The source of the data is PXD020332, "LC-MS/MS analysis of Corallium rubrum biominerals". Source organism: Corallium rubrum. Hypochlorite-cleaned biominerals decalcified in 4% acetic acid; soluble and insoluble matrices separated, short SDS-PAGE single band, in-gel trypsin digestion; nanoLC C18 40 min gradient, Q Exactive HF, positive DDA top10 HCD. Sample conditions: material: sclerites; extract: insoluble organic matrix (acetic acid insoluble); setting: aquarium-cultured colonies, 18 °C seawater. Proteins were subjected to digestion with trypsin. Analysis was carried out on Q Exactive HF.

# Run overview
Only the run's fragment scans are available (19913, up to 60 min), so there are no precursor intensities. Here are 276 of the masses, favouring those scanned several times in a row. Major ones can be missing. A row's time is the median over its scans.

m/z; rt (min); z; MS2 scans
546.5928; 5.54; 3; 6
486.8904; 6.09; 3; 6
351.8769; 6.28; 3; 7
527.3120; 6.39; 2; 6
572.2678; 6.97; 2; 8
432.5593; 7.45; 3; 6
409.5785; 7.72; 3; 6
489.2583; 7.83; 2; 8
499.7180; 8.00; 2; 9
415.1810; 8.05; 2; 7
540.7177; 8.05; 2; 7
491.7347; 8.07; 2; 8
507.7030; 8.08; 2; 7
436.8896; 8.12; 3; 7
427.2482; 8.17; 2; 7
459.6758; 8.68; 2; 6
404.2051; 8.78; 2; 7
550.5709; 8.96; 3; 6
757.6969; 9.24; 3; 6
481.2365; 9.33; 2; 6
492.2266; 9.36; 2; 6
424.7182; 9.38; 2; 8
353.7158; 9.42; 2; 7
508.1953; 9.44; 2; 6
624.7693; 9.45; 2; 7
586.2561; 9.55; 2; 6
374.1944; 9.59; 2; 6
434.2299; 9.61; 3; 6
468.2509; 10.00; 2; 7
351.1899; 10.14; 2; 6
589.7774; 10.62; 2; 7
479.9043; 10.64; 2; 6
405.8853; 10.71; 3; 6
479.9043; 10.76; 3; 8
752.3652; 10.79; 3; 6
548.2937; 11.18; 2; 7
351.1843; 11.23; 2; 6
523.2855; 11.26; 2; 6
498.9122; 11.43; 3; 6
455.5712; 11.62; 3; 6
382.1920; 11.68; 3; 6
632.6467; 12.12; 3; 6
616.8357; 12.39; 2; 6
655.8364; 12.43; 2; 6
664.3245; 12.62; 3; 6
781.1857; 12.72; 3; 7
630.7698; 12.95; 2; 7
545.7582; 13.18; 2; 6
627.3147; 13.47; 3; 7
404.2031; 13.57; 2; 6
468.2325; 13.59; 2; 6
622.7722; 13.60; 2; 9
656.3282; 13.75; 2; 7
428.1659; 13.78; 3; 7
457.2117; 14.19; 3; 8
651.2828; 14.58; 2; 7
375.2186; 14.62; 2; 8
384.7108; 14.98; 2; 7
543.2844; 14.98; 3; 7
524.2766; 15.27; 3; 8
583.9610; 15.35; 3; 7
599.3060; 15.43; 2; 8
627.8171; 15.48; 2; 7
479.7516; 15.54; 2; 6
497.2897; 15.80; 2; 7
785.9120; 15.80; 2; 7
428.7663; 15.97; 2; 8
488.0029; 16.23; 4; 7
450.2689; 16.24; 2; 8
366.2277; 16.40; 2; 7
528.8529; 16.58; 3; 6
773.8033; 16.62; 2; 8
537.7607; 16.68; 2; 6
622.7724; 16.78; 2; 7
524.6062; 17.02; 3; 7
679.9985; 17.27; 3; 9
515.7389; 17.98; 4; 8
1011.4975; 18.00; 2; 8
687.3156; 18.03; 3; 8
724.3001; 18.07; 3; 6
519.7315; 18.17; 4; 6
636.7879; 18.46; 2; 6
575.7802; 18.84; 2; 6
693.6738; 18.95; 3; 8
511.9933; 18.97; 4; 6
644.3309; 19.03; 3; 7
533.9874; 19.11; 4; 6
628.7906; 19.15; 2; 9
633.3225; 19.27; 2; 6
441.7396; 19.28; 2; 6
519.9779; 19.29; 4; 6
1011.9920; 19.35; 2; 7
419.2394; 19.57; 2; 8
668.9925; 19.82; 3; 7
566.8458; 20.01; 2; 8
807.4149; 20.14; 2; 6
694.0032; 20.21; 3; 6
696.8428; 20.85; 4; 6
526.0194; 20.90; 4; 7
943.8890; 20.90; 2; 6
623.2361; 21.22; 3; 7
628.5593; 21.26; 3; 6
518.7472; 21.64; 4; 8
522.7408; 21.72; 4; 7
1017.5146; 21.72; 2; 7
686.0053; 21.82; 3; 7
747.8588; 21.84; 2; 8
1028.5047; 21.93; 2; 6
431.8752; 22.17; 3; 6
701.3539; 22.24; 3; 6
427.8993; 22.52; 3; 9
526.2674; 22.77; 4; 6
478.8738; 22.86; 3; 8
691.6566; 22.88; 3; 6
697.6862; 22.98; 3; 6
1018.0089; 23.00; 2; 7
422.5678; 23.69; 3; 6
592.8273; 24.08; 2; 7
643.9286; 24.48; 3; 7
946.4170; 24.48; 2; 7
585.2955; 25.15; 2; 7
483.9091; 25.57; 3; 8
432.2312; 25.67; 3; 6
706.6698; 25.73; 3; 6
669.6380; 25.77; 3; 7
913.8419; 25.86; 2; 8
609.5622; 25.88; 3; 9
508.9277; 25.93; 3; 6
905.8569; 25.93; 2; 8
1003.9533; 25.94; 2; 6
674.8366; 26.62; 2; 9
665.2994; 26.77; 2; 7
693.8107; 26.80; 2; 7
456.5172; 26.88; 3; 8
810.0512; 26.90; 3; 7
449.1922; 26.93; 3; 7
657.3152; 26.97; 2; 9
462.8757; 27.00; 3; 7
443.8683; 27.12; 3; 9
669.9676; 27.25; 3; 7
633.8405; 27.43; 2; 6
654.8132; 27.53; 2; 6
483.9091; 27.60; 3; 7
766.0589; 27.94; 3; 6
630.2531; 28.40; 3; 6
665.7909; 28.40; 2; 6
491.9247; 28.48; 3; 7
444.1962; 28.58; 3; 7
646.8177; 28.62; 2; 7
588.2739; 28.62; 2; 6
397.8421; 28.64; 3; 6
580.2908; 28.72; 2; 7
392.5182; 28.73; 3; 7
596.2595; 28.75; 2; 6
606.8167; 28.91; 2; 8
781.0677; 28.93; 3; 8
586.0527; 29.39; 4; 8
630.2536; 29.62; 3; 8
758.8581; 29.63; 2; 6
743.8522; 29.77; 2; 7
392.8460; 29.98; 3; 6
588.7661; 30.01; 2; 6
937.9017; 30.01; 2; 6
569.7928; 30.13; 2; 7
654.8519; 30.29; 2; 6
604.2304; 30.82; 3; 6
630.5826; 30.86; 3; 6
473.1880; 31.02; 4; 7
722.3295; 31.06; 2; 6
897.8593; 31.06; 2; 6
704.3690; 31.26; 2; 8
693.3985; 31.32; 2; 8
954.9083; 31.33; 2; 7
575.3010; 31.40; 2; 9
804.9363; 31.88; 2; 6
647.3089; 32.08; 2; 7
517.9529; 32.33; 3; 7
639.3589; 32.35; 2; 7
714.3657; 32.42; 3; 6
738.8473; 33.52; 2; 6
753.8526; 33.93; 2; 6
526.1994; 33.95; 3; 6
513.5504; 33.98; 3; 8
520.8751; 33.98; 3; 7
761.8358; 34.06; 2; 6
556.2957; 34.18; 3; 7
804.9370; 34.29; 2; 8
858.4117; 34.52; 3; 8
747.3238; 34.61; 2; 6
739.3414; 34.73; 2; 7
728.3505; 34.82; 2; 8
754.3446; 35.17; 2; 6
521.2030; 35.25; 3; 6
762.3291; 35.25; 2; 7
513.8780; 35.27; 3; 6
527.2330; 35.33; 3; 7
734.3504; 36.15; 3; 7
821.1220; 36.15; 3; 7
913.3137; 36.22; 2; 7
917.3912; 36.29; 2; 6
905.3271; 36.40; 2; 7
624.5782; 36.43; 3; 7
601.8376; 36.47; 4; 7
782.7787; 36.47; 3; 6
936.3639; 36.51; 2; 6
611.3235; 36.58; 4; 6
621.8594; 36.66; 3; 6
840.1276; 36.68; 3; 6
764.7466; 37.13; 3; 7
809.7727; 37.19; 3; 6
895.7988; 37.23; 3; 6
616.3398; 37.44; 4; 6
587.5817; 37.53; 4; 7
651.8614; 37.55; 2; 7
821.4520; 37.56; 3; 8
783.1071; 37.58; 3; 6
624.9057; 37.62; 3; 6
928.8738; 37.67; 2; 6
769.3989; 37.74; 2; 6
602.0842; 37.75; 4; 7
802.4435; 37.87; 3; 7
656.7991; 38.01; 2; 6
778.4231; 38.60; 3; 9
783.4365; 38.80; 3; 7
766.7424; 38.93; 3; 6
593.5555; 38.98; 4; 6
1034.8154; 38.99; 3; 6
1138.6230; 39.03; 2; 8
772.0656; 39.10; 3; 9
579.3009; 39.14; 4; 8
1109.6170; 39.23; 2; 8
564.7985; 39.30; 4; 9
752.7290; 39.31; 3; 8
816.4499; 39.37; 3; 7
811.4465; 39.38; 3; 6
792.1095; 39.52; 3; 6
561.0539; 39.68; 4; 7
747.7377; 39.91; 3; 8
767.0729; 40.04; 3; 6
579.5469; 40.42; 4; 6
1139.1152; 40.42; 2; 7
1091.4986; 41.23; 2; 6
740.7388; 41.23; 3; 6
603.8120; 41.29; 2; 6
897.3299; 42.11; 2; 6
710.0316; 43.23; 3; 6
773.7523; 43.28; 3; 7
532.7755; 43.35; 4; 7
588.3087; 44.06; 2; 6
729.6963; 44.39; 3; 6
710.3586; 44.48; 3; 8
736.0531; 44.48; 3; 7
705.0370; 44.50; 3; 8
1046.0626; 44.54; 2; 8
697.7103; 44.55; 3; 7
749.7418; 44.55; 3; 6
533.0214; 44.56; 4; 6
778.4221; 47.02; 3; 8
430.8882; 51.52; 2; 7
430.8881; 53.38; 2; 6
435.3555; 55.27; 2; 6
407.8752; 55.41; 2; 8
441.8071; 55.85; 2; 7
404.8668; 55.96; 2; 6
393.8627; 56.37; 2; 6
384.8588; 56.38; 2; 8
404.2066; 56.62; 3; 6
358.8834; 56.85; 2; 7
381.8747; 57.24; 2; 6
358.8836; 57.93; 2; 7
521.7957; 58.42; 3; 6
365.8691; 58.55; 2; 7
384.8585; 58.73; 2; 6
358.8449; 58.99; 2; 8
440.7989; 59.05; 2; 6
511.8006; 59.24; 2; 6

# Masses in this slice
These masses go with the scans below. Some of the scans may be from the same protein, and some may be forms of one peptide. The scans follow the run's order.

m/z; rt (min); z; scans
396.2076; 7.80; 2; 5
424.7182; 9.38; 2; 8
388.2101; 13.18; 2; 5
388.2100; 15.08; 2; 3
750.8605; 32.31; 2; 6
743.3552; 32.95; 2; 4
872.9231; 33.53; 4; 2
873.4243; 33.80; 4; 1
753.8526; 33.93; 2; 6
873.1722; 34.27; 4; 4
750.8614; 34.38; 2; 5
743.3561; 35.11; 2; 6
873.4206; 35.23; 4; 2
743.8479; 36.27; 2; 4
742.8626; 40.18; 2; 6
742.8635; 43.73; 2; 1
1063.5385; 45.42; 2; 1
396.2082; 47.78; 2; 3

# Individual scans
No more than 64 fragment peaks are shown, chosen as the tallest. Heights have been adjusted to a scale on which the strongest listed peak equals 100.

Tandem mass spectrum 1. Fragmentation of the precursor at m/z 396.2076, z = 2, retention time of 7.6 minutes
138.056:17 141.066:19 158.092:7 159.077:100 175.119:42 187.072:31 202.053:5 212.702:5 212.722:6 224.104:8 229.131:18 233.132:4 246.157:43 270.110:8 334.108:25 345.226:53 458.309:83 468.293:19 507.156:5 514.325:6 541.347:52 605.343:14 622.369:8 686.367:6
Assignments: 175.119 (y1 +R) | 246.157 (y2 +A) | 345.226 (y3 +V) | 458.309 (y4 +L) | 605.343 (y5 +M(ox)) | 187.072 (b2 +DA) | 334.108 (b3 +M(ox)) | 158.092 (y1-NH3) | 229.131 (y2-NH3) | 541.347 (y5-CH4SO) | 270.110 (b3-CH4SO) | 159.077 (a2)
Possible identities: {"DAM(ox)LVAR": 0.99}
Protein: Scleritin (I1VRM5, Corallium rubrum)

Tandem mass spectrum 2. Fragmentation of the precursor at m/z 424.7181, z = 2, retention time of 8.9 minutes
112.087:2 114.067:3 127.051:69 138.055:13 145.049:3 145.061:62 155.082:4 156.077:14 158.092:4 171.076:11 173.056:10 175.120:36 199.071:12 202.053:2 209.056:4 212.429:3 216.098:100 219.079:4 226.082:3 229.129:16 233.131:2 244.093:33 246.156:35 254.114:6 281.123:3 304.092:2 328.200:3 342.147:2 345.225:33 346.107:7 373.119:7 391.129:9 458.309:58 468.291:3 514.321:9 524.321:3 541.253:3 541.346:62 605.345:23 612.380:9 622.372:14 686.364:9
Relative to scan 1, the neutral mass is about 57.02 Da heavier. Recurring here: that scan's y1, y2, y3, y4 and y5. Shifted by that mass: scan 1's b2 to 244.093, b3 to 391.129.
Assignments: 175.120 (y1 +R) | 246.156 (y2 +A) | 345.225 (y3 +V) | 458.309 (y4 +L) | 605.345 (y5 +M(ox)) | 173.056 (b1 +(cam)-D) | 244.093 (b2 +A) | 391.129 (b3 +M(ox)) | 158.092 (y1-NH3) | 229.129 (y2-NH3) | 328.200 (y3-NH3) | 541.346 (y5-CH4SO) | 612.380 (y6-CH4SO) | 226.082 (b2-H2O) | 373.119 (b3-H2O) | 145.061 (a1) | 216.098 (a2) | 219.079 (int(AM(ox))) | 112.087 (Imm-R-NH3)
Possible identities: {"(cam)-DAM(ox)LVAR": 0.85, "something else": 0.15}
Protein: Scleritin (I1VRM5, Corallium rubrum)

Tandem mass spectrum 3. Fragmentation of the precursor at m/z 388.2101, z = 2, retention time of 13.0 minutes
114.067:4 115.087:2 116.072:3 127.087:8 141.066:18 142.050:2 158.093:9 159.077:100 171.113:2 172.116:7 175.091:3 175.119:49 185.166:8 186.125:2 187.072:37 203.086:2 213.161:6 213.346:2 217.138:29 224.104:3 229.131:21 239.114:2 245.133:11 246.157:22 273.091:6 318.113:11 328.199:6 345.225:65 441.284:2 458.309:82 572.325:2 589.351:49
Against scan 1, this peptide measures about 16.00 Da lighter. The peaks in common include that scan's b2, y1, y2, y3 and y4. Moved by the same mass: scan 1's b3 to 318.113, y5 to 589.351.
Assignments: 175.119 (y1 +R) | 246.157 (y2 +A) | 345.225 (y3 +V) | 458.309 (y4 +L) | 589.351 (y5 +M) | 187.072 (b2 +DA) | 318.113 (b3 +M) | 158.093 (y1-NH3) | 229.131 (y2-NH3) | 328.199 (y3-NH3) | 441.284 (y4-NH3) | 572.325 (y5-NH3) | 159.077 (a2) | 171.113 (int(VA)) | 175.091 (int(AM-CO)) | 185.166 (int(LV-CO)) | 203.086 (int(AM)) | 213.161 (int(LV)) | 217.138 (int(ML-CO)) | 245.133 (int(ML))
Possible identities: {"DAMLVAR": 0.99}
Protein: Scleritin (I1VRM5, Corallium rubrum)

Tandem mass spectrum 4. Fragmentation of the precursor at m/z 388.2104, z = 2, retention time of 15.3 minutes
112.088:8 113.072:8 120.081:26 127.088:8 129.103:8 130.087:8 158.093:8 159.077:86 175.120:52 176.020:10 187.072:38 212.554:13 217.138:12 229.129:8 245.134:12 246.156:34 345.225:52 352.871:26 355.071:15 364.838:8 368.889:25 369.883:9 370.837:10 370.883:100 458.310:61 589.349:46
Same precursor as scan 3, but 2 min later. Shared peaks include that scan's b2, y1, y2, y3, y4 and y5.
Assignments: 175.120 (y1 +R) | 246.156 (y2 +A) | 345.225 (y3 +V) | 458.310 (y4 +L) | 589.349 (y5 +M) | 187.072 (b2 +DA) | 158.093 (y1-NH3) | 229.129 (y2-NH3) | 159.077 (a2) | 217.138 (int(ML-CO)) | 245.134 (int(ML)) | 112.088 (Imm-R-NH3)
Possible identities: {"DAMLVAR": 0.99}
Protein: Scleritin (I1VRM5, Corallium rubrum)

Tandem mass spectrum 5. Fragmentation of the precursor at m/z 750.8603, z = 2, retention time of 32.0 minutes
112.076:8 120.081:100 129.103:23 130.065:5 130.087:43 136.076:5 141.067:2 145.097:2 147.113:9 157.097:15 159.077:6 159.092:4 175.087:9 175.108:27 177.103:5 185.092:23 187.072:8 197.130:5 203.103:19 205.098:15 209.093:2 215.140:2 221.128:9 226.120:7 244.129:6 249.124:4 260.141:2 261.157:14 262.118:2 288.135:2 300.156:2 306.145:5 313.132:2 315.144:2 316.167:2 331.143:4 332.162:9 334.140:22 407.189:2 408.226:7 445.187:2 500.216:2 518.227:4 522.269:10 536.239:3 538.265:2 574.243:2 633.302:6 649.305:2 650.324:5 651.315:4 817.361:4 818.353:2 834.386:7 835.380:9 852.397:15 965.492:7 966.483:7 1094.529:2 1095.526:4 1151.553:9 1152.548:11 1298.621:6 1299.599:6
Assignments: 147.113 (y1 +K) | 261.157 (y2 +N) | 408.226 (y3 +F) | 522.269 (y4 +N) | 650.324 (y5 +Q) | 852.397 (y6 +W(ox)) | 965.492 (y7 +I) | 1094.529 (y8 +E) | 1151.553 (y9 +G) | 1298.621 (y10 +F) | 203.103 (b2 +TT) | 407.189 (b4 +FG) | 536.239 (b5 +E) | 129.103 (y1-H2O) | 130.087 (y1-NH3) | 244.129 (y2-NH3) | 633.302 (y5-NH3) | 835.380 (y6-NH3) | 185.092 (b2-H2O) | 332.162 (b3-H2O) | 518.227 (b5-H2O) | 175.108 (a2) | 159.077 (int(GE-CO)) | 177.103 (int(FG-CO)) | 187.072 (int(GE)) | 205.098 (int(FG)) | 221.128 (int(TF-CO)) | 249.124 (int(TF)) | 262.118 (int(NF)) | 288.135 (int(TFG-H2O)) | 300.156 (int(GEI)) | 306.145 (int(TFG)) | 316.167 (int(IW(ox))) | 331.143 (int(W(ox)Q)) | 334.140 (int(FGE)) | 445.187 (int(W(ox)QN)) | 120.081 (Imm-F) | 159.092 (Imm-W) | 1152.548 (y9 isotope)
Possible identities: {"TTFGEIW(ox)QNFNK": 0.90}
Protein: Scleritin (I1VRM5, Corallium rubrum)

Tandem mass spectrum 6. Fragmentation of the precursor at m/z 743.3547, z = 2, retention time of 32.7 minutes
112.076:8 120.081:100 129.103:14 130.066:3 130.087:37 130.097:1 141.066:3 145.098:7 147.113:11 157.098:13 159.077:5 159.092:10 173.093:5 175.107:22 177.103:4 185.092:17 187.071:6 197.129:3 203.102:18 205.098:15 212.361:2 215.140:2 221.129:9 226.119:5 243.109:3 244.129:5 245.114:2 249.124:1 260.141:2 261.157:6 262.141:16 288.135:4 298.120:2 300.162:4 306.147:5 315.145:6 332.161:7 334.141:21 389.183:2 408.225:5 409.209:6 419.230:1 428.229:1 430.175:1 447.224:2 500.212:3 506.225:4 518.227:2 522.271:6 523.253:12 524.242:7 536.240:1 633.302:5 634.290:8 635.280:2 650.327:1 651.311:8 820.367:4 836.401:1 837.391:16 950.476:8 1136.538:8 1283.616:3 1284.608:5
Against scan 5, this peptide measures about 15.01 Da lighter. Shared peaks include scan 5's b2, b5 and y1. Moved by the same mass: that scan's y6 to 837.391, y7 to 950.476, y9 to 1136.538, y10 to 1283.616.
Assignments: 147.113 (y1 +K) | 262.141 (y2 +N(deam)) | 409.209 (y3 +F) | 523.253 (y4 +N) | 651.311 (y5 +Q) | 837.391 (y6 +W) | 950.476 (y7 +I) | 1136.538 (y9 +GE) | 1283.616 (y10 +F) | 203.102 (b2 +TT) | 536.240 (b5 +FGE) | 129.103 (y1-H2O) | 130.087 (y1-NH3) | 244.129 (y2-H2O) | 245.114 (y2-NH3) | 506.225 (y4-NH3) | 634.290 (y5-NH3) | 820.367 (y6-NH3) | 633.302 (y10-H2O 2+) | 185.092 (b2-H2O) | 332.161 (b3-H2O) | 389.183 (b4-H2O) | 518.227 (b5-H2O) | 175.107 (a2) | 159.077 (int(GE-CO)) | 177.103 (int(FG-CO)) | 187.071 (int(GE)) | 205.098 (int(FG)) | 221.129 (int(TF-CO)) | 243.109 (int(QN)) | 249.124 (int(TF)) | 288.135 (int(TFG-H2O)) | 306.147 (int(TFG)) | 315.145 (int(WQ)) | 334.141 (int(FGE)) | 428.229 (int(IWQ)) | 447.224 (int(FGEI)) | 120.081 (Imm-F) | 159.092 (Imm-W)
Possible identities: {"TTFGEIWQNFN(deam)K": 0.80, "TTFGEIWQN(deam)FNK": 0.15}
Localization is not certain.
Protein: Scleritin (I1VRM5, Corallium rubrum)

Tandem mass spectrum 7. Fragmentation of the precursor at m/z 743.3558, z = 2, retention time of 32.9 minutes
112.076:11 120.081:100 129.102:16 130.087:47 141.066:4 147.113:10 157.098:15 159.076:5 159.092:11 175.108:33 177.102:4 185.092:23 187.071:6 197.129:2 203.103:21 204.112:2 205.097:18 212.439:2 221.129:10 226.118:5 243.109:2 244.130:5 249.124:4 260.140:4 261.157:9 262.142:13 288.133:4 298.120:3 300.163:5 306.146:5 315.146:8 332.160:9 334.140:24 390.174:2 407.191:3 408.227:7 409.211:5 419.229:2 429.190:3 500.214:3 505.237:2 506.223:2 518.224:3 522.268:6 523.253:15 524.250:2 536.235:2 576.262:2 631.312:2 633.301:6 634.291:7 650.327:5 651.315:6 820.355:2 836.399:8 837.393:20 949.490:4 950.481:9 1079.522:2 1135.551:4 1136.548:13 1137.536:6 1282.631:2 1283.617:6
Against scan 5, this peptide measures about 15.01 Da lighter. The peaks in common include that scan's b2, b4, b5 and y1. Moved by the same mass: scan 5's y6 to 837.393, y7 to 950.481, y8 to 1079.522, y9 to 1136.548, y10 to 1283.617.
Assignments: 147.113 (y1 +K) | 262.142 (y2 +N(deam)) | 409.211 (y3 +F) | 523.253 (y4 +N) | 651.315 (y5 +Q) | 837.393 (y6 +W) | 950.481 (y7 +I) | 1079.522 (y8 +E) | 1136.548 (y9 +G) | 1283.617 (y10 +F) | 203.103 (b2 +TT) | 407.191 (b4 +FG) | 536.235 (b5 +E) | 129.102 (y1-H2O) | 130.087 (y1-NH3) | 244.130 (y2-H2O) | 506.223 (y4-NH3) | 634.291 (y5-NH3) | 820.355 (y6-NH3) | 633.301 (y10-H2O 2+) | 185.092 (b2-H2O) | 332.160 (b3-H2O) | 518.224 (b5-H2O) | 631.312 (b6-H2O) | 175.108 (a2) | 159.076 (int(GE-CO)) | 177.102 (int(FG-CO)) | 187.071 (int(GE)) | 205.097 (int(FG)) | 221.129 (int(TF-CO)) | 243.109 (int(QN)) | 249.124 (int(TF)) | 306.146 (int(TFG)) | 315.146 (int(WQ)) | 334.140 (int(FGE)) | 429.190 (int(WQN)) | 576.262 (int(WQNF)) | 120.081 (Imm-F) | 159.092 (Imm-W)
Possible identities: {"TTFGEIWQNFN(deam)K": 0.50, "TTFGEIWQN(deam)FNK": 0.40}
Localization is not certain.
Protein: Scleritin (I1VRM5, Corallium rubrum)

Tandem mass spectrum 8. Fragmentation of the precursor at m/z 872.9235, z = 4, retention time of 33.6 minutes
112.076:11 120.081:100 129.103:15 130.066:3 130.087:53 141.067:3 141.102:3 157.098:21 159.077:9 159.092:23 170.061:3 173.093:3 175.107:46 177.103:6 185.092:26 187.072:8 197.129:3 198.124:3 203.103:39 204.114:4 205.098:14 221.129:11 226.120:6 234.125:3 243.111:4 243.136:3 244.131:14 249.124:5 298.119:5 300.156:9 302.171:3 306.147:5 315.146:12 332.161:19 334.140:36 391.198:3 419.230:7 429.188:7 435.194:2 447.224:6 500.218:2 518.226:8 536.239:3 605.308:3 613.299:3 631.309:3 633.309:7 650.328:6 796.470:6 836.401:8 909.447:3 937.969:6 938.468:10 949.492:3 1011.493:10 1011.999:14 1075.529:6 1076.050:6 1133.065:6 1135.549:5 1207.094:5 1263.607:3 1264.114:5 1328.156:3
Assignments: 796.470 (y7) | 909.447 (y15 2+) | 937.969 (y16 2+ +G) | 1011.493 (y17 2+ +F) | 1075.529 (y18 2+ +K) | 1133.065 (y19 2+ +N(deam)) | 1263.607 (y21 2+ +NF) | 203.103 (b2 +TT) | 536.239 (b5 +FGE) | 836.401 (b14 2+) | 185.092 (b2-H2O) | 332.161 (b3-H2O) | 518.226 (b5-H2O) | 631.309 (b6-H2O) | 175.107 (a2) | 159.077 (int(GE-CO)) | 177.103 (int(FG-CO)) | 187.072 (int(GE)) | 197.129 (int(PV)) | 198.124 (int(QP-CO)) | 205.098 (int(FG)) | 221.129 (int(TF-CO)) | 226.120 (int(QP)) | 243.111 (int(QN)) | 243.136 (int(EI)) | 244.131 (int(N(deam)K)) | 249.124 (int(TF)) | 300.156 (int(GEI)) | 306.147 (int(TFG)) | 315.146 (int(WQ)) | 334.140 (int(FGE)) | 391.198 (int(FN(deam)K)) | 429.188 (int(WQN)) | 447.224 (int(FGEI)) | 120.081 (Imm-F) | 159.092 (Imm-W) | 938.468 (y16 2+ isotope) | 1011.999 (y17 2+ isotope) | 1264.114 (y21 2+ isotope)
Possible identities: {"TTFGEIWQNFN(deam)KFGPTEYC(cam)NTRPVQPISR": 0.65, "TTFGEIWQN(deam)FNKFGPTEYC(cam)NTRPVQPISR": 0.10, "TTFGEIWQNFNKFGPTEYC(cam)N(deam)TRPVQPISR": 0.05, "something else": 0.20}
Localization is not certain.
Protein: Scleritin (I1VRM5, Corallium rubrum), if the peptide is right

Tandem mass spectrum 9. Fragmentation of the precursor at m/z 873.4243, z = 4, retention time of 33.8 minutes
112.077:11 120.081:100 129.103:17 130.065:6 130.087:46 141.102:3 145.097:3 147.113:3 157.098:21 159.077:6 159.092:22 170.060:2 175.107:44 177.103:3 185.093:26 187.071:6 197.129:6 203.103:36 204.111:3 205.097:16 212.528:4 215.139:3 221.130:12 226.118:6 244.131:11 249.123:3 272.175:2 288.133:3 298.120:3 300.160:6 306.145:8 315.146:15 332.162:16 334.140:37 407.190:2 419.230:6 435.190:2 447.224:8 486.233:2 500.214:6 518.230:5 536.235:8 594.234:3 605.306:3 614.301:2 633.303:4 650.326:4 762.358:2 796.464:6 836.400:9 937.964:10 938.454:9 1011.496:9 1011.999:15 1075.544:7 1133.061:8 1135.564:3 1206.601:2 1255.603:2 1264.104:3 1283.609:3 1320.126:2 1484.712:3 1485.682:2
Assignments: 796.464 (y7) | 937.964 (y16 2+) | 1011.496 (y17 2+ +F) | 1075.544 (y18 2+ +K) | 1133.061 (y19 2+ +N(deam)) | 1206.601 (y20 2+ +F) | 203.103 (b2 +TT) | 407.190 (b4 +FG) | 536.235 (b5 +E) | 836.400 (b14 2+) | 185.093 (b2-H2O) | 332.162 (b3-H2O) | 518.230 (b5-H2O) | 175.107 (a2) | 159.077 (int(GE-CO)) | 177.103 (int(FG-CO)) | 187.071 (int(GE)) | 197.129 (int(PV)) | 205.097 (int(FG)) | 221.130 (int(TF-CO)) | 226.118 (int(QP)) | 244.131 (int(N(deam)K)) | 249.123 (int(TF)) | 288.133 (int(TFG-H2O)) | 306.145 (int(TFG)) | 315.146 (int(WQ)) | 334.140 (int(FGE)) | 435.190 (int(TFGE)) | 447.224 (int(FGEI)) | 486.233 (int(GEIW)) | 120.081 (Imm-F) | 159.092 (Imm-W) | 1011.999 (y17 2+ isotope)
Possible identities: {"TTFGEIWQNFN(deam)KFGPTEYC(cam)NTRPVQPISR via the M+2 peak": 0.85, "something else": 0.15}
Protein: Scleritin (I1VRM5, Corallium rubrum)

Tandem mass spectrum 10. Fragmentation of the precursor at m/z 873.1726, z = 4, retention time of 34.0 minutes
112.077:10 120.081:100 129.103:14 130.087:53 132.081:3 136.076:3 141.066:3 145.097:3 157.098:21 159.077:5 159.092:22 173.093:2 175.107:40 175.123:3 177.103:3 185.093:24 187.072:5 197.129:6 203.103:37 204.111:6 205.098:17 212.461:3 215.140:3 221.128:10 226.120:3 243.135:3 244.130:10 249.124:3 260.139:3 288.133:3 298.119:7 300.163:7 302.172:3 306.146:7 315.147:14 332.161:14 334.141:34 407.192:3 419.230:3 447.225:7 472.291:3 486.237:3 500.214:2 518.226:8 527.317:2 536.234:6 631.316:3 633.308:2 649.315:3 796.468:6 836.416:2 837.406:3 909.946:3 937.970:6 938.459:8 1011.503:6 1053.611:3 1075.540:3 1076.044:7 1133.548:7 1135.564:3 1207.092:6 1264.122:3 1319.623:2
Compared with scan 5, the neutral mass is about 1988.96 Da heavier. Recurring here: that scan's b2, b4 and b5.
Assignments: 472.291 (y4) | 796.468 (y7 +PVQ) | 1053.611 (y9 +TR) | 527.317 (y9 2+) | 909.946 (y15 2+) | 938.459 (y16 2+ +G) | 1076.044 (y18 2+ +KF) | 1133.548 (y19 2+ +N(deam)) | 1207.092 (y20 2+ +F) | 1264.122 (y21 2+ +N) | 203.103 (b2 +TT) | 407.192 (b4 +FG) | 536.234 (b5 +E) | 649.315 (b6 +I) | 1319.623 (y22-NH3 2+) | 185.093 (b2-H2O) | 332.161 (b3-H2O) | 518.226 (b5-H2O) | 631.316 (b6-H2O) | 175.107 (a2) | 159.077 (int(GE-CO)) | 177.103 (int(FG-CO)) | 187.072 (int(GE)) | 197.129 (int(PV)) | 205.098 (int(FG)) | 215.140 (int(EI-CO)) | 221.128 (int(TF-CO)) | 226.120 (int(QP)) | 243.135 (int(EI)) | 244.130 (int(N(deam)K)) | 249.124 (int(TF)) | 288.133 (int(TFG-H2O)) | 306.146 (int(TFG)) | 315.147 (int(WQ)) | 334.141 (int(FGE)) | 447.225 (int(FGEI)) | 486.237 (int(GEIW)) | 120.081 (Imm-F) | 136.076 (Imm-Y) | 159.092 (Imm-W)
Possible identities: {"TTFGEIWQNFN(deam)KFGPTEYC(cam)N(deam)TRPVQPISR": 0.80, "something else": 0.20}
Protein: Scleritin (I1VRM5, Corallium rubrum), if the peptide is right

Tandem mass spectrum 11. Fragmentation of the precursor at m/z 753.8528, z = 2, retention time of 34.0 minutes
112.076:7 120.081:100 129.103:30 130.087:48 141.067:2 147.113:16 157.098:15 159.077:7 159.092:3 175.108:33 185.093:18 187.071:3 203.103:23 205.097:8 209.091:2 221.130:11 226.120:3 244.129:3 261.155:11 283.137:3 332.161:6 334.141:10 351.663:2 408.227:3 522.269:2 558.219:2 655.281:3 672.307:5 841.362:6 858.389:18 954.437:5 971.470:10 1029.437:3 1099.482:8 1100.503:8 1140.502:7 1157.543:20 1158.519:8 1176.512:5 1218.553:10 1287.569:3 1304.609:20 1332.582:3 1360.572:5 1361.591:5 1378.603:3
Assignments: nothing assigned
Possible identities: no confident match

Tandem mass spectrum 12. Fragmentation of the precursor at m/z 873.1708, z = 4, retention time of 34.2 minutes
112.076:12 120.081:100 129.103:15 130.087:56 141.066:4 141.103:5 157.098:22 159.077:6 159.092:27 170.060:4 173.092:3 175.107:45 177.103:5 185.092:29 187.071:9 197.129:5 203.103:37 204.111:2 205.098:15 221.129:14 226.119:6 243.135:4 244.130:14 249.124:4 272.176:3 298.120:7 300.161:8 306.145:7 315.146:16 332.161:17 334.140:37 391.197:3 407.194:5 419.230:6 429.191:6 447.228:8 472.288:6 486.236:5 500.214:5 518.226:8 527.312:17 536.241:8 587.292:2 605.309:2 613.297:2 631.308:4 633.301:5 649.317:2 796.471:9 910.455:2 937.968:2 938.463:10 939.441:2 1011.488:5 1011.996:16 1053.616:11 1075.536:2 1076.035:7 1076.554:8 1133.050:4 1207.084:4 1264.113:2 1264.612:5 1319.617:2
Relative to scan 5, this peptide measures about 1988.95 Da heavier. The peaks in common include that scan's b2, b4 and b5.
Assignments: 472.288 (y4) | 796.471 (y7 +PVQ) | 1053.616 (y9 +TR) | 527.312 (y9 2+) | 938.463 (y16 2+) | 1011.996 (y17 2+ +F) | 1076.035 (y18 2+ +K) | 1207.084 (y20 2+ +FN(deam)) | 1264.113 (y21 2+ +N) | 203.103 (b2 +TT) | 407.194 (b4 +FG) | 536.241 (b5 +E) | 649.317 (b6 +I) | 1319.617 (y22-NH3 2+) | 185.092 (b2-H2O) | 332.161 (b3-H2O) | 518.226 (b5-H2O) | 631.308 (b6-H2O) | 175.107 (a2) | 159.077 (int(GE-CO)) | 177.103 (int(FG-CO)) | 187.071 (int(GE)) | 197.129 (int(PV)) | 205.098 (int(FG)) | 221.129 (int(TF-CO)) | 226.119 (int(QP)) | 243.135 (int(EI)) | 244.130 (int(N(deam)K)) | 249.124 (int(TF)) | 306.145 (int(TFG)) | 315.146 (int(WQ)) | 334.140 (int(FGE)) | 391.197 (int(FN(deam)K)) | 429.191 (int(WQN)) | 486.236 (int(GEIW)) | 120.081 (Imm-F) | 159.092 (Imm-W) | 1264.612 (y21 2+ isotope)
Possible identities: {"TTFGEIWQNFN(deam)KFGPTEYC(cam)N(deam)TRPVQPISR": 0.55, "TTFGEIWQN(deam)FNKFGPTEYC(cam)N(deam)TRPVQPISR": 0.20, "TTFGEIWQNFNKFGPTEYC(cam)N(deam)TRPVQPISR via the M+1 peak": 0.05, "something else": 0.20}
Protein: Scleritin (I1VRM5, Corallium rubrum), if the peptide is right

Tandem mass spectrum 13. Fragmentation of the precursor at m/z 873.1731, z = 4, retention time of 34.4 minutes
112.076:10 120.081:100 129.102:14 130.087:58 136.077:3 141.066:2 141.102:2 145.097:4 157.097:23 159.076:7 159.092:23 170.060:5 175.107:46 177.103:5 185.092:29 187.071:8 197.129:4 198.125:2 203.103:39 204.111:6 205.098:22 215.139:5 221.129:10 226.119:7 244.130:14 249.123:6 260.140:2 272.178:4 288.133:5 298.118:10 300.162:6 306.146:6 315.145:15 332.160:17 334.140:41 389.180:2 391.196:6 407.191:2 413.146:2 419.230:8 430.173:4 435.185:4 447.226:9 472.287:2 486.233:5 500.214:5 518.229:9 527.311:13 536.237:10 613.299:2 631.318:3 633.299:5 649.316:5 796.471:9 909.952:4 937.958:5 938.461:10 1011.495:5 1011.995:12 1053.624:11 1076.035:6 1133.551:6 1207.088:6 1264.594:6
Compared with scan 5, this peptide measures about 1988.96 Da heavier. The peaks in common include scan 5's b2, b4 and b5.
Assignments: 472.287 (y4) | 796.471 (y7 +PVQ) | 1053.624 (y9 +TR) | 527.311 (y9 2+) | 909.952 (y15 2+) | 938.461 (y16 2+ +G) | 1011.995 (y17 2+ +F) | 1076.035 (y18 2+ +K) | 1133.551 (y19 2+ +N(deam)) | 1207.088 (y20 2+ +F) | 203.103 (b2 +TT) | 407.191 (b4 +FG) | 536.237 (b5 +E) | 649.316 (b6 +I) | 185.092 (b2-H2O) | 332.160 (b3-H2O) | 389.180 (b4-H2O) | 518.229 (b5-H2O) | 631.318 (b6-H2O) | 175.107 (a2) | 159.076 (int(GE-CO)) | 177.103 (int(FG-CO)) | 187.071 (int(GE)) | 197.129 (int(PV)) | 198.125 (int(QP-CO)) | 205.098 (int(FG)) | 221.129 (int(TF-CO)) | 226.119 (int(QP)) | 244.130 (int(N(deam)K)) | 249.123 (int(TF)) | 288.133 (int(TFG-H2O)) | 306.146 (int(TFG)) | 315.145 (int(WQ)) | 334.140 (int(FGE)) | 391.196 (int(FN(deam)K)) | 435.185 (int(TFGE)) | 447.226 (int(FGEI)) | 486.233 (int(GEIW)) | 120.081 (Imm-F) | 136.077 (Imm-Y) | 159.092 (Imm-W)
Possible identities: {"TTFGEIWQNFN(deam)KFGPTEYC(cam)N(deam)TRPVQPISR": 0.70, "TTFGEIWQNFNKFGPTEYC(cam)N(deam)TRPVQPISR via the M+1 peak": 0.15}
Either deamidation, or the instrument picked a heavier isotope.
Protein: Scleritin (I1VRM5, Corallium rubrum)

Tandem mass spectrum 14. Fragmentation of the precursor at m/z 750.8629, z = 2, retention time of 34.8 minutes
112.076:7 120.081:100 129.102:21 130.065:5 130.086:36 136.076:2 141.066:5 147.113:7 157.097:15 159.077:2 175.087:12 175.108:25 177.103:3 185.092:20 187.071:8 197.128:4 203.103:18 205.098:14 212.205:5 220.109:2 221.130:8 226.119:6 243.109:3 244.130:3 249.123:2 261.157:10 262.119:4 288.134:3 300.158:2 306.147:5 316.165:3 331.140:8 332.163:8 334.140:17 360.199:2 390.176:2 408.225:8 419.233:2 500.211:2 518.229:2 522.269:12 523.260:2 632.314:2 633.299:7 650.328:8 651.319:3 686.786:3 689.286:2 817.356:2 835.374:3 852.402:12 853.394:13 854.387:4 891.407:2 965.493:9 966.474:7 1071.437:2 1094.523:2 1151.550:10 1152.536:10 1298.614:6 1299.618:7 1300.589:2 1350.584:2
The same precursor as scan 5, but 3 min later. Shared peaks include that scan's y3, y4, y5, y6, y7, y8, y9 and y10.
Assignments: 147.113 (y1 +K) | 261.157 (y2 +N) | 408.225 (y3 +F) | 522.269 (y4 +N) | 650.328 (y5 +Q) | 852.402 (y6 +W(ox)) | 965.493 (y7 +I) | 1094.523 (y8 +E) | 1151.550 (y9 +G) | 1298.614 (y10 +F) | 203.103 (b2 +TT) | 129.102 (y1-H2O) | 130.086 (y1-NH3) | 244.130 (y2-NH3) | 633.299 (y5-NH3) | 835.374 (y6-NH3) | 185.092 (b2-H2O) | 332.163 (b3-H2O) | 518.229 (b5-H2O) | 175.108 (a2) | 159.077 (int(GE-CO)) | 177.103 (int(FG-CO)) | 187.071 (int(GE)) | 205.098 (int(FG)) | 221.130 (int(TF-CO)) | 243.109 (int(QN)) | 249.123 (int(TF)) | 262.119 (int(NF)) | 288.134 (int(TFG-H2O)) | 300.158 (int(GEI)) | 306.147 (int(TFG)) | 316.165 (int(IW(ox))) | 331.140 (int(W(ox)Q)) | 334.140 (int(FGE)) | 390.176 (int(QNF)) | 120.081 (Imm-F) | 1299.618 (y10 isotope)
Possible identities: {"TTFGEIW(ox)QNFNK": 0.90}
Protein: Scleritin (I1VRM5, Corallium rubrum)

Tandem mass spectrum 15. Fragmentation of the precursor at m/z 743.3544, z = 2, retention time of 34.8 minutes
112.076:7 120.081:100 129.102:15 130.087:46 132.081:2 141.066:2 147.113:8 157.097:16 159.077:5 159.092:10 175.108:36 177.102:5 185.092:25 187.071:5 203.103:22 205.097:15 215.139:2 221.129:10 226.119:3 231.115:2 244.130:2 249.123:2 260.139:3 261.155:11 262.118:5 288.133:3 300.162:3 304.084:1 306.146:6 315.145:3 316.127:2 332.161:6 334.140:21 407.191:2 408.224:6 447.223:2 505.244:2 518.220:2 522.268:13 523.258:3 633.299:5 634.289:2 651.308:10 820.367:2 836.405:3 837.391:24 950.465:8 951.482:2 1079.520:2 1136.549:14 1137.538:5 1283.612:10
Relative to scan 5, the neutral mass is about 15.01 Da lighter. Shared peaks include scan 5's b2, b4, y1, y2, y3 and y4. Shifted by that mass: scan 5's y6 to 837.391, y7 to 950.465, y8 to 1079.520, y9 to 1136.549, y10 to 1283.612.
Assignments: 147.113 (y1 +K) | 261.155 (y2 +N) | 408.224 (y3 +F) | 522.268 (y4 +N) | 651.308 (y5 +Q(deam)) | 837.391 (y6 +W) | 950.465 (y7 +I) | 1079.520 (y8 +E) | 1136.549 (y9 +G) | 1283.612 (y10 +F) | 203.103 (b2 +TT) | 407.191 (b4 +FG) | 129.102 (y1-H2O) | 130.087 (y1-NH3) | 244.130 (y2-NH3) | 505.244 (y4-NH3) | 634.289 (y5-NH3) | 820.367 (y6-NH3) | 633.299 (y10-H2O 2+) | 185.092 (b2-H2O) | 332.161 (b3-H2O) | 518.220 (b5-H2O) | 175.108 (a2) | 159.077 (int(GE-CO)) | 177.102 (int(FG-CO)) | 187.071 (int(GE)) | 205.097 (int(FG)) | 221.129 (int(TF-CO)) | 231.115 (int(TF-H2O)) | 249.123 (int(TF)) | 262.118 (int(NF)) | 288.133 (int(WQ(deam)-CO)) | 306.146 (int(TFG)) | 316.127 (int(WQ(deam))) | 334.140 (int(FGE)) | 447.223 (int(FGEI)) | 120.081 (Imm-F) | 159.092 (Imm-W)
Possible identities: {"TTFGEIWQ(deam)NFNK": 0.85, "TTFGEIWQN(deam)FNK": 0.15}
Localization is not certain.
Protein: Scleritin (I1VRM5, Corallium rubrum)

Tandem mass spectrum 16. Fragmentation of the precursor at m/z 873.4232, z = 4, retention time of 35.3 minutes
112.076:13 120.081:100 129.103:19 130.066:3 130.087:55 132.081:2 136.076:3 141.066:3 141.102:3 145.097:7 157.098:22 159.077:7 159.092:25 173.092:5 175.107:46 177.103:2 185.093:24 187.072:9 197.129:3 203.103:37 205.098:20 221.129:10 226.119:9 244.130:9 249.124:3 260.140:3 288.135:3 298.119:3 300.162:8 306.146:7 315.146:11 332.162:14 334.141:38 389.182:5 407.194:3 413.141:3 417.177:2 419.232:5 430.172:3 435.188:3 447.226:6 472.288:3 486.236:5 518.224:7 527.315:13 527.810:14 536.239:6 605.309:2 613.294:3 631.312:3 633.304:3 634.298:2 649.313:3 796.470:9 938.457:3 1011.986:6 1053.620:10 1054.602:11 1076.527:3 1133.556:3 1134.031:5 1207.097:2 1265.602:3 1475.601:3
Assignments: 472.288 (y4) | 796.470 (y7 +PVQ) | 1053.620 (y9 +TR) | 527.315 (y9 2+) | 938.457 (y16 2+) | 1011.986 (y17 2+ +F) | 203.103 (b2 +TT) | 407.194 (b4 +FG) | 536.239 (b5 +E) | 649.313 (b6 +I) | 1076.527 (b27 3+) | 185.093 (b2-H2O) | 332.162 (b3-H2O) | 389.182 (b4-H2O) | 518.224 (b5-H2O) | 631.312 (b6-H2O) | 175.107 (a2) | 159.077 (int(GE-CO)) | 177.103 (int(FG-CO)) | 187.072 (int(GE)) | 197.129 (int(PV)) | 205.098 (int(FG)) | 221.129 (int(TF-CO)) | 226.119 (int(QP)) | 249.124 (int(TF)) | 288.135 (int(TFG-H2O)) | 306.146 (int(TFG)) | 315.146 (int(WQ)) | 334.141 (int(FGE)) | 435.188 (int(TFGE)) | 447.226 (int(FGEI)) | 486.236 (int(GEIW)) | 120.081 (Imm-F) | 136.076 (Imm-Y) | 159.092 (Imm-W)
Possible identities: {"TTFGEIWQNFNKFGPTEYC(cam)N(deam)TRPVQPISR via the M+2 peak": 0.90}
Protein: Scleritin (I1VRM5, Corallium rubrum)

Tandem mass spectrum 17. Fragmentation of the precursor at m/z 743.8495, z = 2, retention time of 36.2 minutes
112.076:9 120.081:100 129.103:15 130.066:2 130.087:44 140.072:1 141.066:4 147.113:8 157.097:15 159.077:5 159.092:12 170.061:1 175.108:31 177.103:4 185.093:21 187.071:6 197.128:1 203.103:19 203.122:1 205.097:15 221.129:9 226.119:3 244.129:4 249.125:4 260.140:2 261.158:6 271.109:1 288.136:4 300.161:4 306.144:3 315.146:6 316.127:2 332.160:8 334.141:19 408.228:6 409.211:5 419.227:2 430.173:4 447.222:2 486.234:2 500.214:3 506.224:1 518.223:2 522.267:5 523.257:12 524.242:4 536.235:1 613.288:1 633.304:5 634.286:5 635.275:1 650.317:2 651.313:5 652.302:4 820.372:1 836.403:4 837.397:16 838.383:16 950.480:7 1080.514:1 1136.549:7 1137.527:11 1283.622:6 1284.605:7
Assignments: 147.113 (y1 +K) | 261.158 (y2 +N) | 408.228 (y3 +F) | 523.257 (y4 +N(deam)) | 651.313 (y5 +Q) | 837.397 (y6 +W) | 950.480 (y7 +I) | 1136.549 (y9 +GE) | 1283.622 (y10 +F) | 203.103 (b2 +TT) | 536.235 (b5 +FGE) | 129.103 (y1-H2O) | 130.087 (y1-NH3) | 244.129 (y2-NH3) | 506.224 (y4-NH3) | 634.286 (y5-NH3) | 820.372 (y6-NH3) | 633.304 (y10-H2O 2+) | 185.093 (b2-H2O) | 332.160 (b3-H2O) | 518.223 (b5-H2O) | 175.108 (a2) | 159.077 (int(GE-CO)) | 177.103 (int(FG-CO)) | 187.071 (int(GE)) | 205.097 (int(FG)) | 221.129 (int(TF-CO)) | 249.125 (int(TF)) | 315.146 (int(WQ)) | 334.141 (int(FGE)) | 430.173 (int(WQN(deam))) | 120.081 (Imm-F) | 159.092 (Imm-W)
Possible identities: {"TTFGEIWQN(deam)FNK via the M+1 peak": 0.85, "something else": 0.15}
Protein: Scleritin (I1VRM5, Corallium rubrum)

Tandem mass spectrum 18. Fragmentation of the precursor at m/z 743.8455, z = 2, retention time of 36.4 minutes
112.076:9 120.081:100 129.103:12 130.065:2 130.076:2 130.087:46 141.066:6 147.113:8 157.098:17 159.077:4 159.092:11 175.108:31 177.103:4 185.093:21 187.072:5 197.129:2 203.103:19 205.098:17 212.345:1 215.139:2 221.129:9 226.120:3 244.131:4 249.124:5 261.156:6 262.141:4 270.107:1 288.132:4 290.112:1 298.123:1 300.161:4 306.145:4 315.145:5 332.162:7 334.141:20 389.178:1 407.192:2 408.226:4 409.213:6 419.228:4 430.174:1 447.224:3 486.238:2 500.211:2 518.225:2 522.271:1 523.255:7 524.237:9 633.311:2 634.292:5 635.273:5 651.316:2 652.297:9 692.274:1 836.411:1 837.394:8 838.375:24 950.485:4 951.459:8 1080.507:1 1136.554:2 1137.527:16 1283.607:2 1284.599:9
Compared with scan 15, this peptide measures about 0.98 Da heavier. Shared peaks include scan 15's b2, b4 and y1. Moved by the same mass: scan 15's y2 to 262.141, y3 to 409.213, y5 to 652.297, y6 to 838.375, y7 to 951.459.
Assignments: 147.113 (y1 +K) | 262.141 (y2 +N(deam)) | 409.213 (y3 +F) | 524.237 (y4 +N(deam)) | 652.297 (y5 +Q) | 838.375 (y6 +W) | 951.459 (y7 +I) | 1080.507 (y8 +E) | 1137.527 (y9 +G) | 1284.599 (y10 +F) | 203.103 (b2 +TT) | 407.192 (b4 +FG) | 129.103 (y1-H2O) | 130.087 (y1-NH3) | 244.131 (y2-H2O) | 635.273 (y5-NH3) | 634.292 (y10-NH3 2+) | 185.093 (b2-H2O) | 332.162 (b3-H2O) | 389.178 (b4-H2O) | 518.225 (b5-H2O) | 175.108 (a2) | 159.077 (int(GE-CO)) | 177.103 (int(FG-CO)) | 187.072 (int(GE)) | 205.098 (int(FG)) | 221.129 (int(TF-CO)) | 249.124 (int(TF)) | 306.145 (int(TFG)) | 315.145 (int(WQ)) | 334.141 (int(FGE)) | 430.174 (int(WQN(deam))) | 447.224 (int(FGEI)) | 486.238 (int(GEIW)) | 120.081 (Imm-F) | 159.092 (Imm-W)
Possible identities: {"TTFGEIWQN(deam)FN(deam)K": 0.65, "TTFGEIWQ(deam)N(deam)FNK": 0.20, "TTFGEIWQ(deam)NFN(deam)K": 0.10}
Localization is not certain.
Protein: Scleritin (I1VRM5, Corallium rubrum)

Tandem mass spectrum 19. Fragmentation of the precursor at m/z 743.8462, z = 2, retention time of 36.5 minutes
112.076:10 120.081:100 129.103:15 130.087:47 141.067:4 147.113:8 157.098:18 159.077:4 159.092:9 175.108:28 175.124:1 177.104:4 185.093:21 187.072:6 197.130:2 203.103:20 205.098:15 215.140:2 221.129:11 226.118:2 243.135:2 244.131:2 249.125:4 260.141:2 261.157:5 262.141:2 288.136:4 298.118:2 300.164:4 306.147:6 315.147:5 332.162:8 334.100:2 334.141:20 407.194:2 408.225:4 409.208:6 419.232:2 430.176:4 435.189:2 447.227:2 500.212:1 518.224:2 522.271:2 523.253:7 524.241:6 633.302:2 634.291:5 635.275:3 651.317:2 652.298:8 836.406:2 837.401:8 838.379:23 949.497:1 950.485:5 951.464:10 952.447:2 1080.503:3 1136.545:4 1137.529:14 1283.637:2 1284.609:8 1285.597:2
Assignments: 147.113 (y1 +K) | 261.157 (y2 +N) | 408.225 (y3 +F) | 523.253 (y4 +N(deam)) | 652.298 (y5 +Q(deam)) | 838.379 (y6 +W) | 951.464 (y7 +I) | 1080.503 (y8 +E) | 1137.529 (y9 +G) | 1284.609 (y10 +F) | 203.103 (b2 +TT) | 407.194 (b4 +FG) | 129.103 (y1-H2O) | 130.087 (y1-NH3) | 244.131 (y2-NH3) | 635.275 (y5-NH3) | 634.291 (y10-NH3 2+) | 185.093 (b2-H2O) | 332.162 (b3-H2O) | 518.224 (b5-H2O) | 175.108 (a2) | 159.077 (int(GE-CO)) | 177.104 (int(FG-CO)) | 187.072 (int(GE)) | 205.098 (int(FG)) | 215.140 (int(EI-CO)) | 221.129 (int(TF-CO)) | 243.135 (int(EI)) | 249.125 (int(TF)) | 288.136 (int(TFG-H2O)) | 306.147 (int(TFG)) | 334.141 (int(FGE)) | 435.189 (int(TFGE)) | 447.227 (int(FGEI)) | 120.081 (Imm-F) | 159.092 (Imm-W)
Possible identities: {"TTFGEIWQ(deam)N(deam)FNK": 0.40, "TTFGEIWQN(deam)FN(deam)K": 0.35, "TTFGEIWQ(deam)NFN(deam)K": 0.25}
Localization is not certain.
Protein: Scleritin (I1VRM5, Corallium rubrum)

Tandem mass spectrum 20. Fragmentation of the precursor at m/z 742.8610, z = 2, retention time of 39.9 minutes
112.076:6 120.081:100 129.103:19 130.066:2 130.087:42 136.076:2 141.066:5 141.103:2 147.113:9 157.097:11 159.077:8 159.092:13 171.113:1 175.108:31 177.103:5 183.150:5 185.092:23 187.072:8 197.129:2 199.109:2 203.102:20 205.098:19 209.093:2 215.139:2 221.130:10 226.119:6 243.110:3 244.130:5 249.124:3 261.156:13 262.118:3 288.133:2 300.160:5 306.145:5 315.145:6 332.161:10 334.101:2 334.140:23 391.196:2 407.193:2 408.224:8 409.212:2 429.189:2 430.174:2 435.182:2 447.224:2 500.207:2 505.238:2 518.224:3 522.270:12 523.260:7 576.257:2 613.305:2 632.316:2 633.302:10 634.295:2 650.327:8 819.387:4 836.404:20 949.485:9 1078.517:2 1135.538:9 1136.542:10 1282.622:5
Compared with scan 15, the neutral mass is about 0.99 Da lighter. Recurring here: scan 15's b2, b4, y1, y2, y3 and y4. Shifted by that mass: scan 15's y5 to 650.327, y6 to 836.404, y7 to 949.485, y8 to 1078.517, y9 to 1135.538.
Assignments: 147.113 (y1 +K) | 261.156 (y2 +N) | 408.224 (y3 +F) | 522.270 (y4 +N) | 650.327 (y5 +Q) | 836.404 (y6 +W) | 949.485 (y7 +I) | 1078.517 (y8 +E) | 1135.538 (y9 +G) | 1282.622 (y10 +F) | 203.102 (b2 +TT) | 407.193 (b4 +FG) | 129.103 (y1-H2O) | 130.087 (y1-NH3) | 244.130 (y2-NH3) | 391.196 (y3-NH3) | 505.238 (y4-NH3) | 633.302 (y5-NH3) | 819.387 (y6-NH3) | 185.092 (b2-H2O) | 332.161 (b3-H2O) | 518.224 (b5-H2O) | 175.108 (a2) | 159.077 (int(GE-CO)) | 177.103 (int(FG-CO)) | 187.072 (int(GE)) | 205.098 (int(FG)) | 221.130 (int(TF-CO)) | 243.110 (int(QN)) | 249.124 (int(TF)) | 262.118 (int(NF)) | 288.133 (int(TFG-H2O)) | 306.145 (int(TFG)) | 315.145 (int(WQ)) | 334.140 (int(FGE)) | 429.189 (int(WQN)) | 447.224 (int(FGEI)) | 576.257 (int(WQNF)) | 120.081 (Imm-F) | 159.092 (Imm-W) | 1136.542 (y9 isotope)
Possible identities: {"TTFGEIWQNFNK": 0.99}
Protein: Scleritin (I1VRM5, Corallium rubrum)

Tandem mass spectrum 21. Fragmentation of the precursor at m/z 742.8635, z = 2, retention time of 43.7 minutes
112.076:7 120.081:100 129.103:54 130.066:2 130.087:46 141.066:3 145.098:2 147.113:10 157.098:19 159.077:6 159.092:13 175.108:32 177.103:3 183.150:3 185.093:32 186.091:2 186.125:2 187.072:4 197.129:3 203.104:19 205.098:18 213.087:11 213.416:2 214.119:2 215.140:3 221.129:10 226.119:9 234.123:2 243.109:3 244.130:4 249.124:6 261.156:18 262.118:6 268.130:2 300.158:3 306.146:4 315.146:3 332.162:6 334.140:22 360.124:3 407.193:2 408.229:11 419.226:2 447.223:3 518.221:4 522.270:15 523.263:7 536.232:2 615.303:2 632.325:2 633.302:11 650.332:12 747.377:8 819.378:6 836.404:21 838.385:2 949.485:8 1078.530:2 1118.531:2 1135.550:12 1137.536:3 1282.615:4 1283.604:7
Same precursor as scan 20, but 4 min later. Recurring here: that scan's y3, y4, y5, y6, y7, y8, y9 and y10.
Assignments: 147.113 (y1 +K) | 261.156 (y2 +N) | 408.229 (y3 +F) | 522.270 (y4 +N) | 650.332 (y5 +Q) | 836.404 (y6 +W) | 949.485 (y7 +I) | 1078.530 (y8 +E) | 1135.550 (y9 +G) | 1282.615 (y10 +F) | 203.104 (b2 +TT) | 407.193 (b4 +FG) | 536.232 (b5 +E) | 129.103 (y1-H2O) | 130.087 (y1-NH3) | 244.130 (y2-NH3) | 633.302 (y5-NH3) | 819.378 (y6-NH3) | 1118.531 (y9-NH3) | 185.093 (b2-H2O) | 332.162 (b3-H2O) | 518.221 (b5-H2O) | 175.108 (a2) | 159.077 (int(GE-CO)) | 177.103 (int(FG-CO)) | 187.072 (int(GE)) | 205.098 (int(FG)) | 221.129 (int(TF-CO)) | 234.123 (int(NF-CO)) | 243.109 (int(QN)) | 249.124 (int(TF)) | 262.118 (int(NF)) | 300.158 (int(GEI)) | 306.146 (int(TFG)) | 315.146 (int(WQ)) | 334.140 (int(FGE)) | 447.223 (int(FGEI)) | 120.081 (Imm-F) | 159.092 (Imm-W)
Possible identities: {"TTFGEIWQNFNK": 0.99}
Protein: Scleritin (I1VRM5, Corallium rubrum)

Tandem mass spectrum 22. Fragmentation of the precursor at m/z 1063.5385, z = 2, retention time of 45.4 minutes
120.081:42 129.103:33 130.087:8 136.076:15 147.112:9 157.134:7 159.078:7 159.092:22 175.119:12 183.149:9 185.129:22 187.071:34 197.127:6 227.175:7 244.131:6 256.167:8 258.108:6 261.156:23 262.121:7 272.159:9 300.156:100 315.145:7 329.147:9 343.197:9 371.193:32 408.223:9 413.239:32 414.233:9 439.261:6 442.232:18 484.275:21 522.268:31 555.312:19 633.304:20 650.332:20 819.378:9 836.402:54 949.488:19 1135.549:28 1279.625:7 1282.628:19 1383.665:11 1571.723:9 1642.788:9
Against scan 21, the neutral mass is about 641.35 Da heavier. Recurring here: scan 21's y2, y3, y4, y5, y6, y7, y9 and y10.
Assignments: 147.112 (y1 +K) | 261.156 (y2 +N) | 408.223 (y3 +F) | 522.268 (y4 +N) | 650.332 (y5 +Q) | 836.402 (y6 +W) | 949.488 (y7 +I) | 1135.549 (y9 +GE) | 1282.628 (y10 +F) | 1383.665 (y11 +T) | 129.103 (y1-H2O) | 130.087 (y1-NH3) | 244.131 (y2-NH3) | 633.304 (y5-NH3) | 819.378 (y6-NH3) | 159.078 (int(GE-CO)) | 187.071 (int(GE)) | 300.156 (int(GEI)) | 315.145 (int(WQ)) | 120.081 (Imm-F) | 159.092 (Imm-W)
Possible identities: {"AMLVARTTFGEIWQNFNK": 0.90}
Protein: Scleritin (I1VRM5, Corallium rubrum)

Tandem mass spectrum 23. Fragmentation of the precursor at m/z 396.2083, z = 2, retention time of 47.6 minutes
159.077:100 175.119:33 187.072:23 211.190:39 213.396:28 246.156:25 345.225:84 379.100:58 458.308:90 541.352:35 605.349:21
The same precursor as scan 1, but 40 min later. Shared peaks include that scan's b2, y1, y2, y3, y4 and y5.
Assignments: 175.119 (y1 +R) | 246.156 (y2 +A) | 345.225 (y3 +V) | 458.308 (y4 +L) | 605.349 (y5 +M(ox)) | 187.072 (b2 +DA) | 159.077 (a2)
Possible identities: {"DAM(ox)LVAR": 0.99}
Protein: Scleritin (I1VRM5, Corallium rubrum)

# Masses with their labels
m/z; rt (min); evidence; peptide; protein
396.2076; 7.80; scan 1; DAM(ox)LVAR; Scleritin (I1VRM5)
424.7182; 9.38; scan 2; (cam)-DAM(ox)LVAR; Scleritin (I1VRM5)
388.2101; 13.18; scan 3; DAMLVAR; Scleritin (I1VRM5)
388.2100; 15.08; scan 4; DAMLVAR; Scleritin (I1VRM5)
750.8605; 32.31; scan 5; TTFGEIW(ox)QNFNK; Scleritin (I1VRM5)
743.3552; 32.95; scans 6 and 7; TTFGEIWQNFN(deam)K (site uncertain); Scleritin (I1VRM5)
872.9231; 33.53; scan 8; TTFGEIWQNFN(deam)KFGPTEYC(cam)NTRPVQPISR (uncertain); Scleritin (I1VRM5), if the peptide is right
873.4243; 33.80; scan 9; TTFGEIWQNFN(deam)KFGPTEYC(cam)NTRPVQPISR via the M+2 peak; Scleritin (I1VRM5)
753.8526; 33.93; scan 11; unassigned; -
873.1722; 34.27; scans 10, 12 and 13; TTFGEIWQNFN(deam)KFGPTEYC(cam)N(deam)TRPVQPISR (uncertain); Scleritin (I1VRM5), if the peptide is right
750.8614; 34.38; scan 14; TTFGEIW(ox)QNFNK; Scleritin (I1VRM5)
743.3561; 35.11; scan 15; TTFGEIWQ(deam)NFNK (site uncertain); Scleritin (I1VRM5)
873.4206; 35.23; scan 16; TTFGEIWQNFNKFGPTEYC(cam)N(deam)TRPVQPISR via the M+2 peak; Scleritin (I1VRM5)
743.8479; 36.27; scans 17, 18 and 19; TTFGEIWQN(deam)FNK via the M+1 peak; Scleritin (I1VRM5)
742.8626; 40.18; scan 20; TTFGEIWQNFNK; Scleritin (I1VRM5)
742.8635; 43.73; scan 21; TTFGEIWQNFNK; Scleritin (I1VRM5)
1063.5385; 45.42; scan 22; AMLVARTTFGEIWQNFNK; Scleritin (I1VRM5)
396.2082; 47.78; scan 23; DAM(ox)LVAR; Scleritin (I1VRM5)

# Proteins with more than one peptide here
- Scans 1, 2, 3, 4, 5, 6, 7, 9, 13, 14, 15, 16, 17, 18, 19, 20, 21, 22 and 23: 4 peptides of Scleritin (I1VRM5, Corallium rubrum). These scans cover residues 105-140 of its 155 residues. Scans 8, 10 and 12 may belong here too.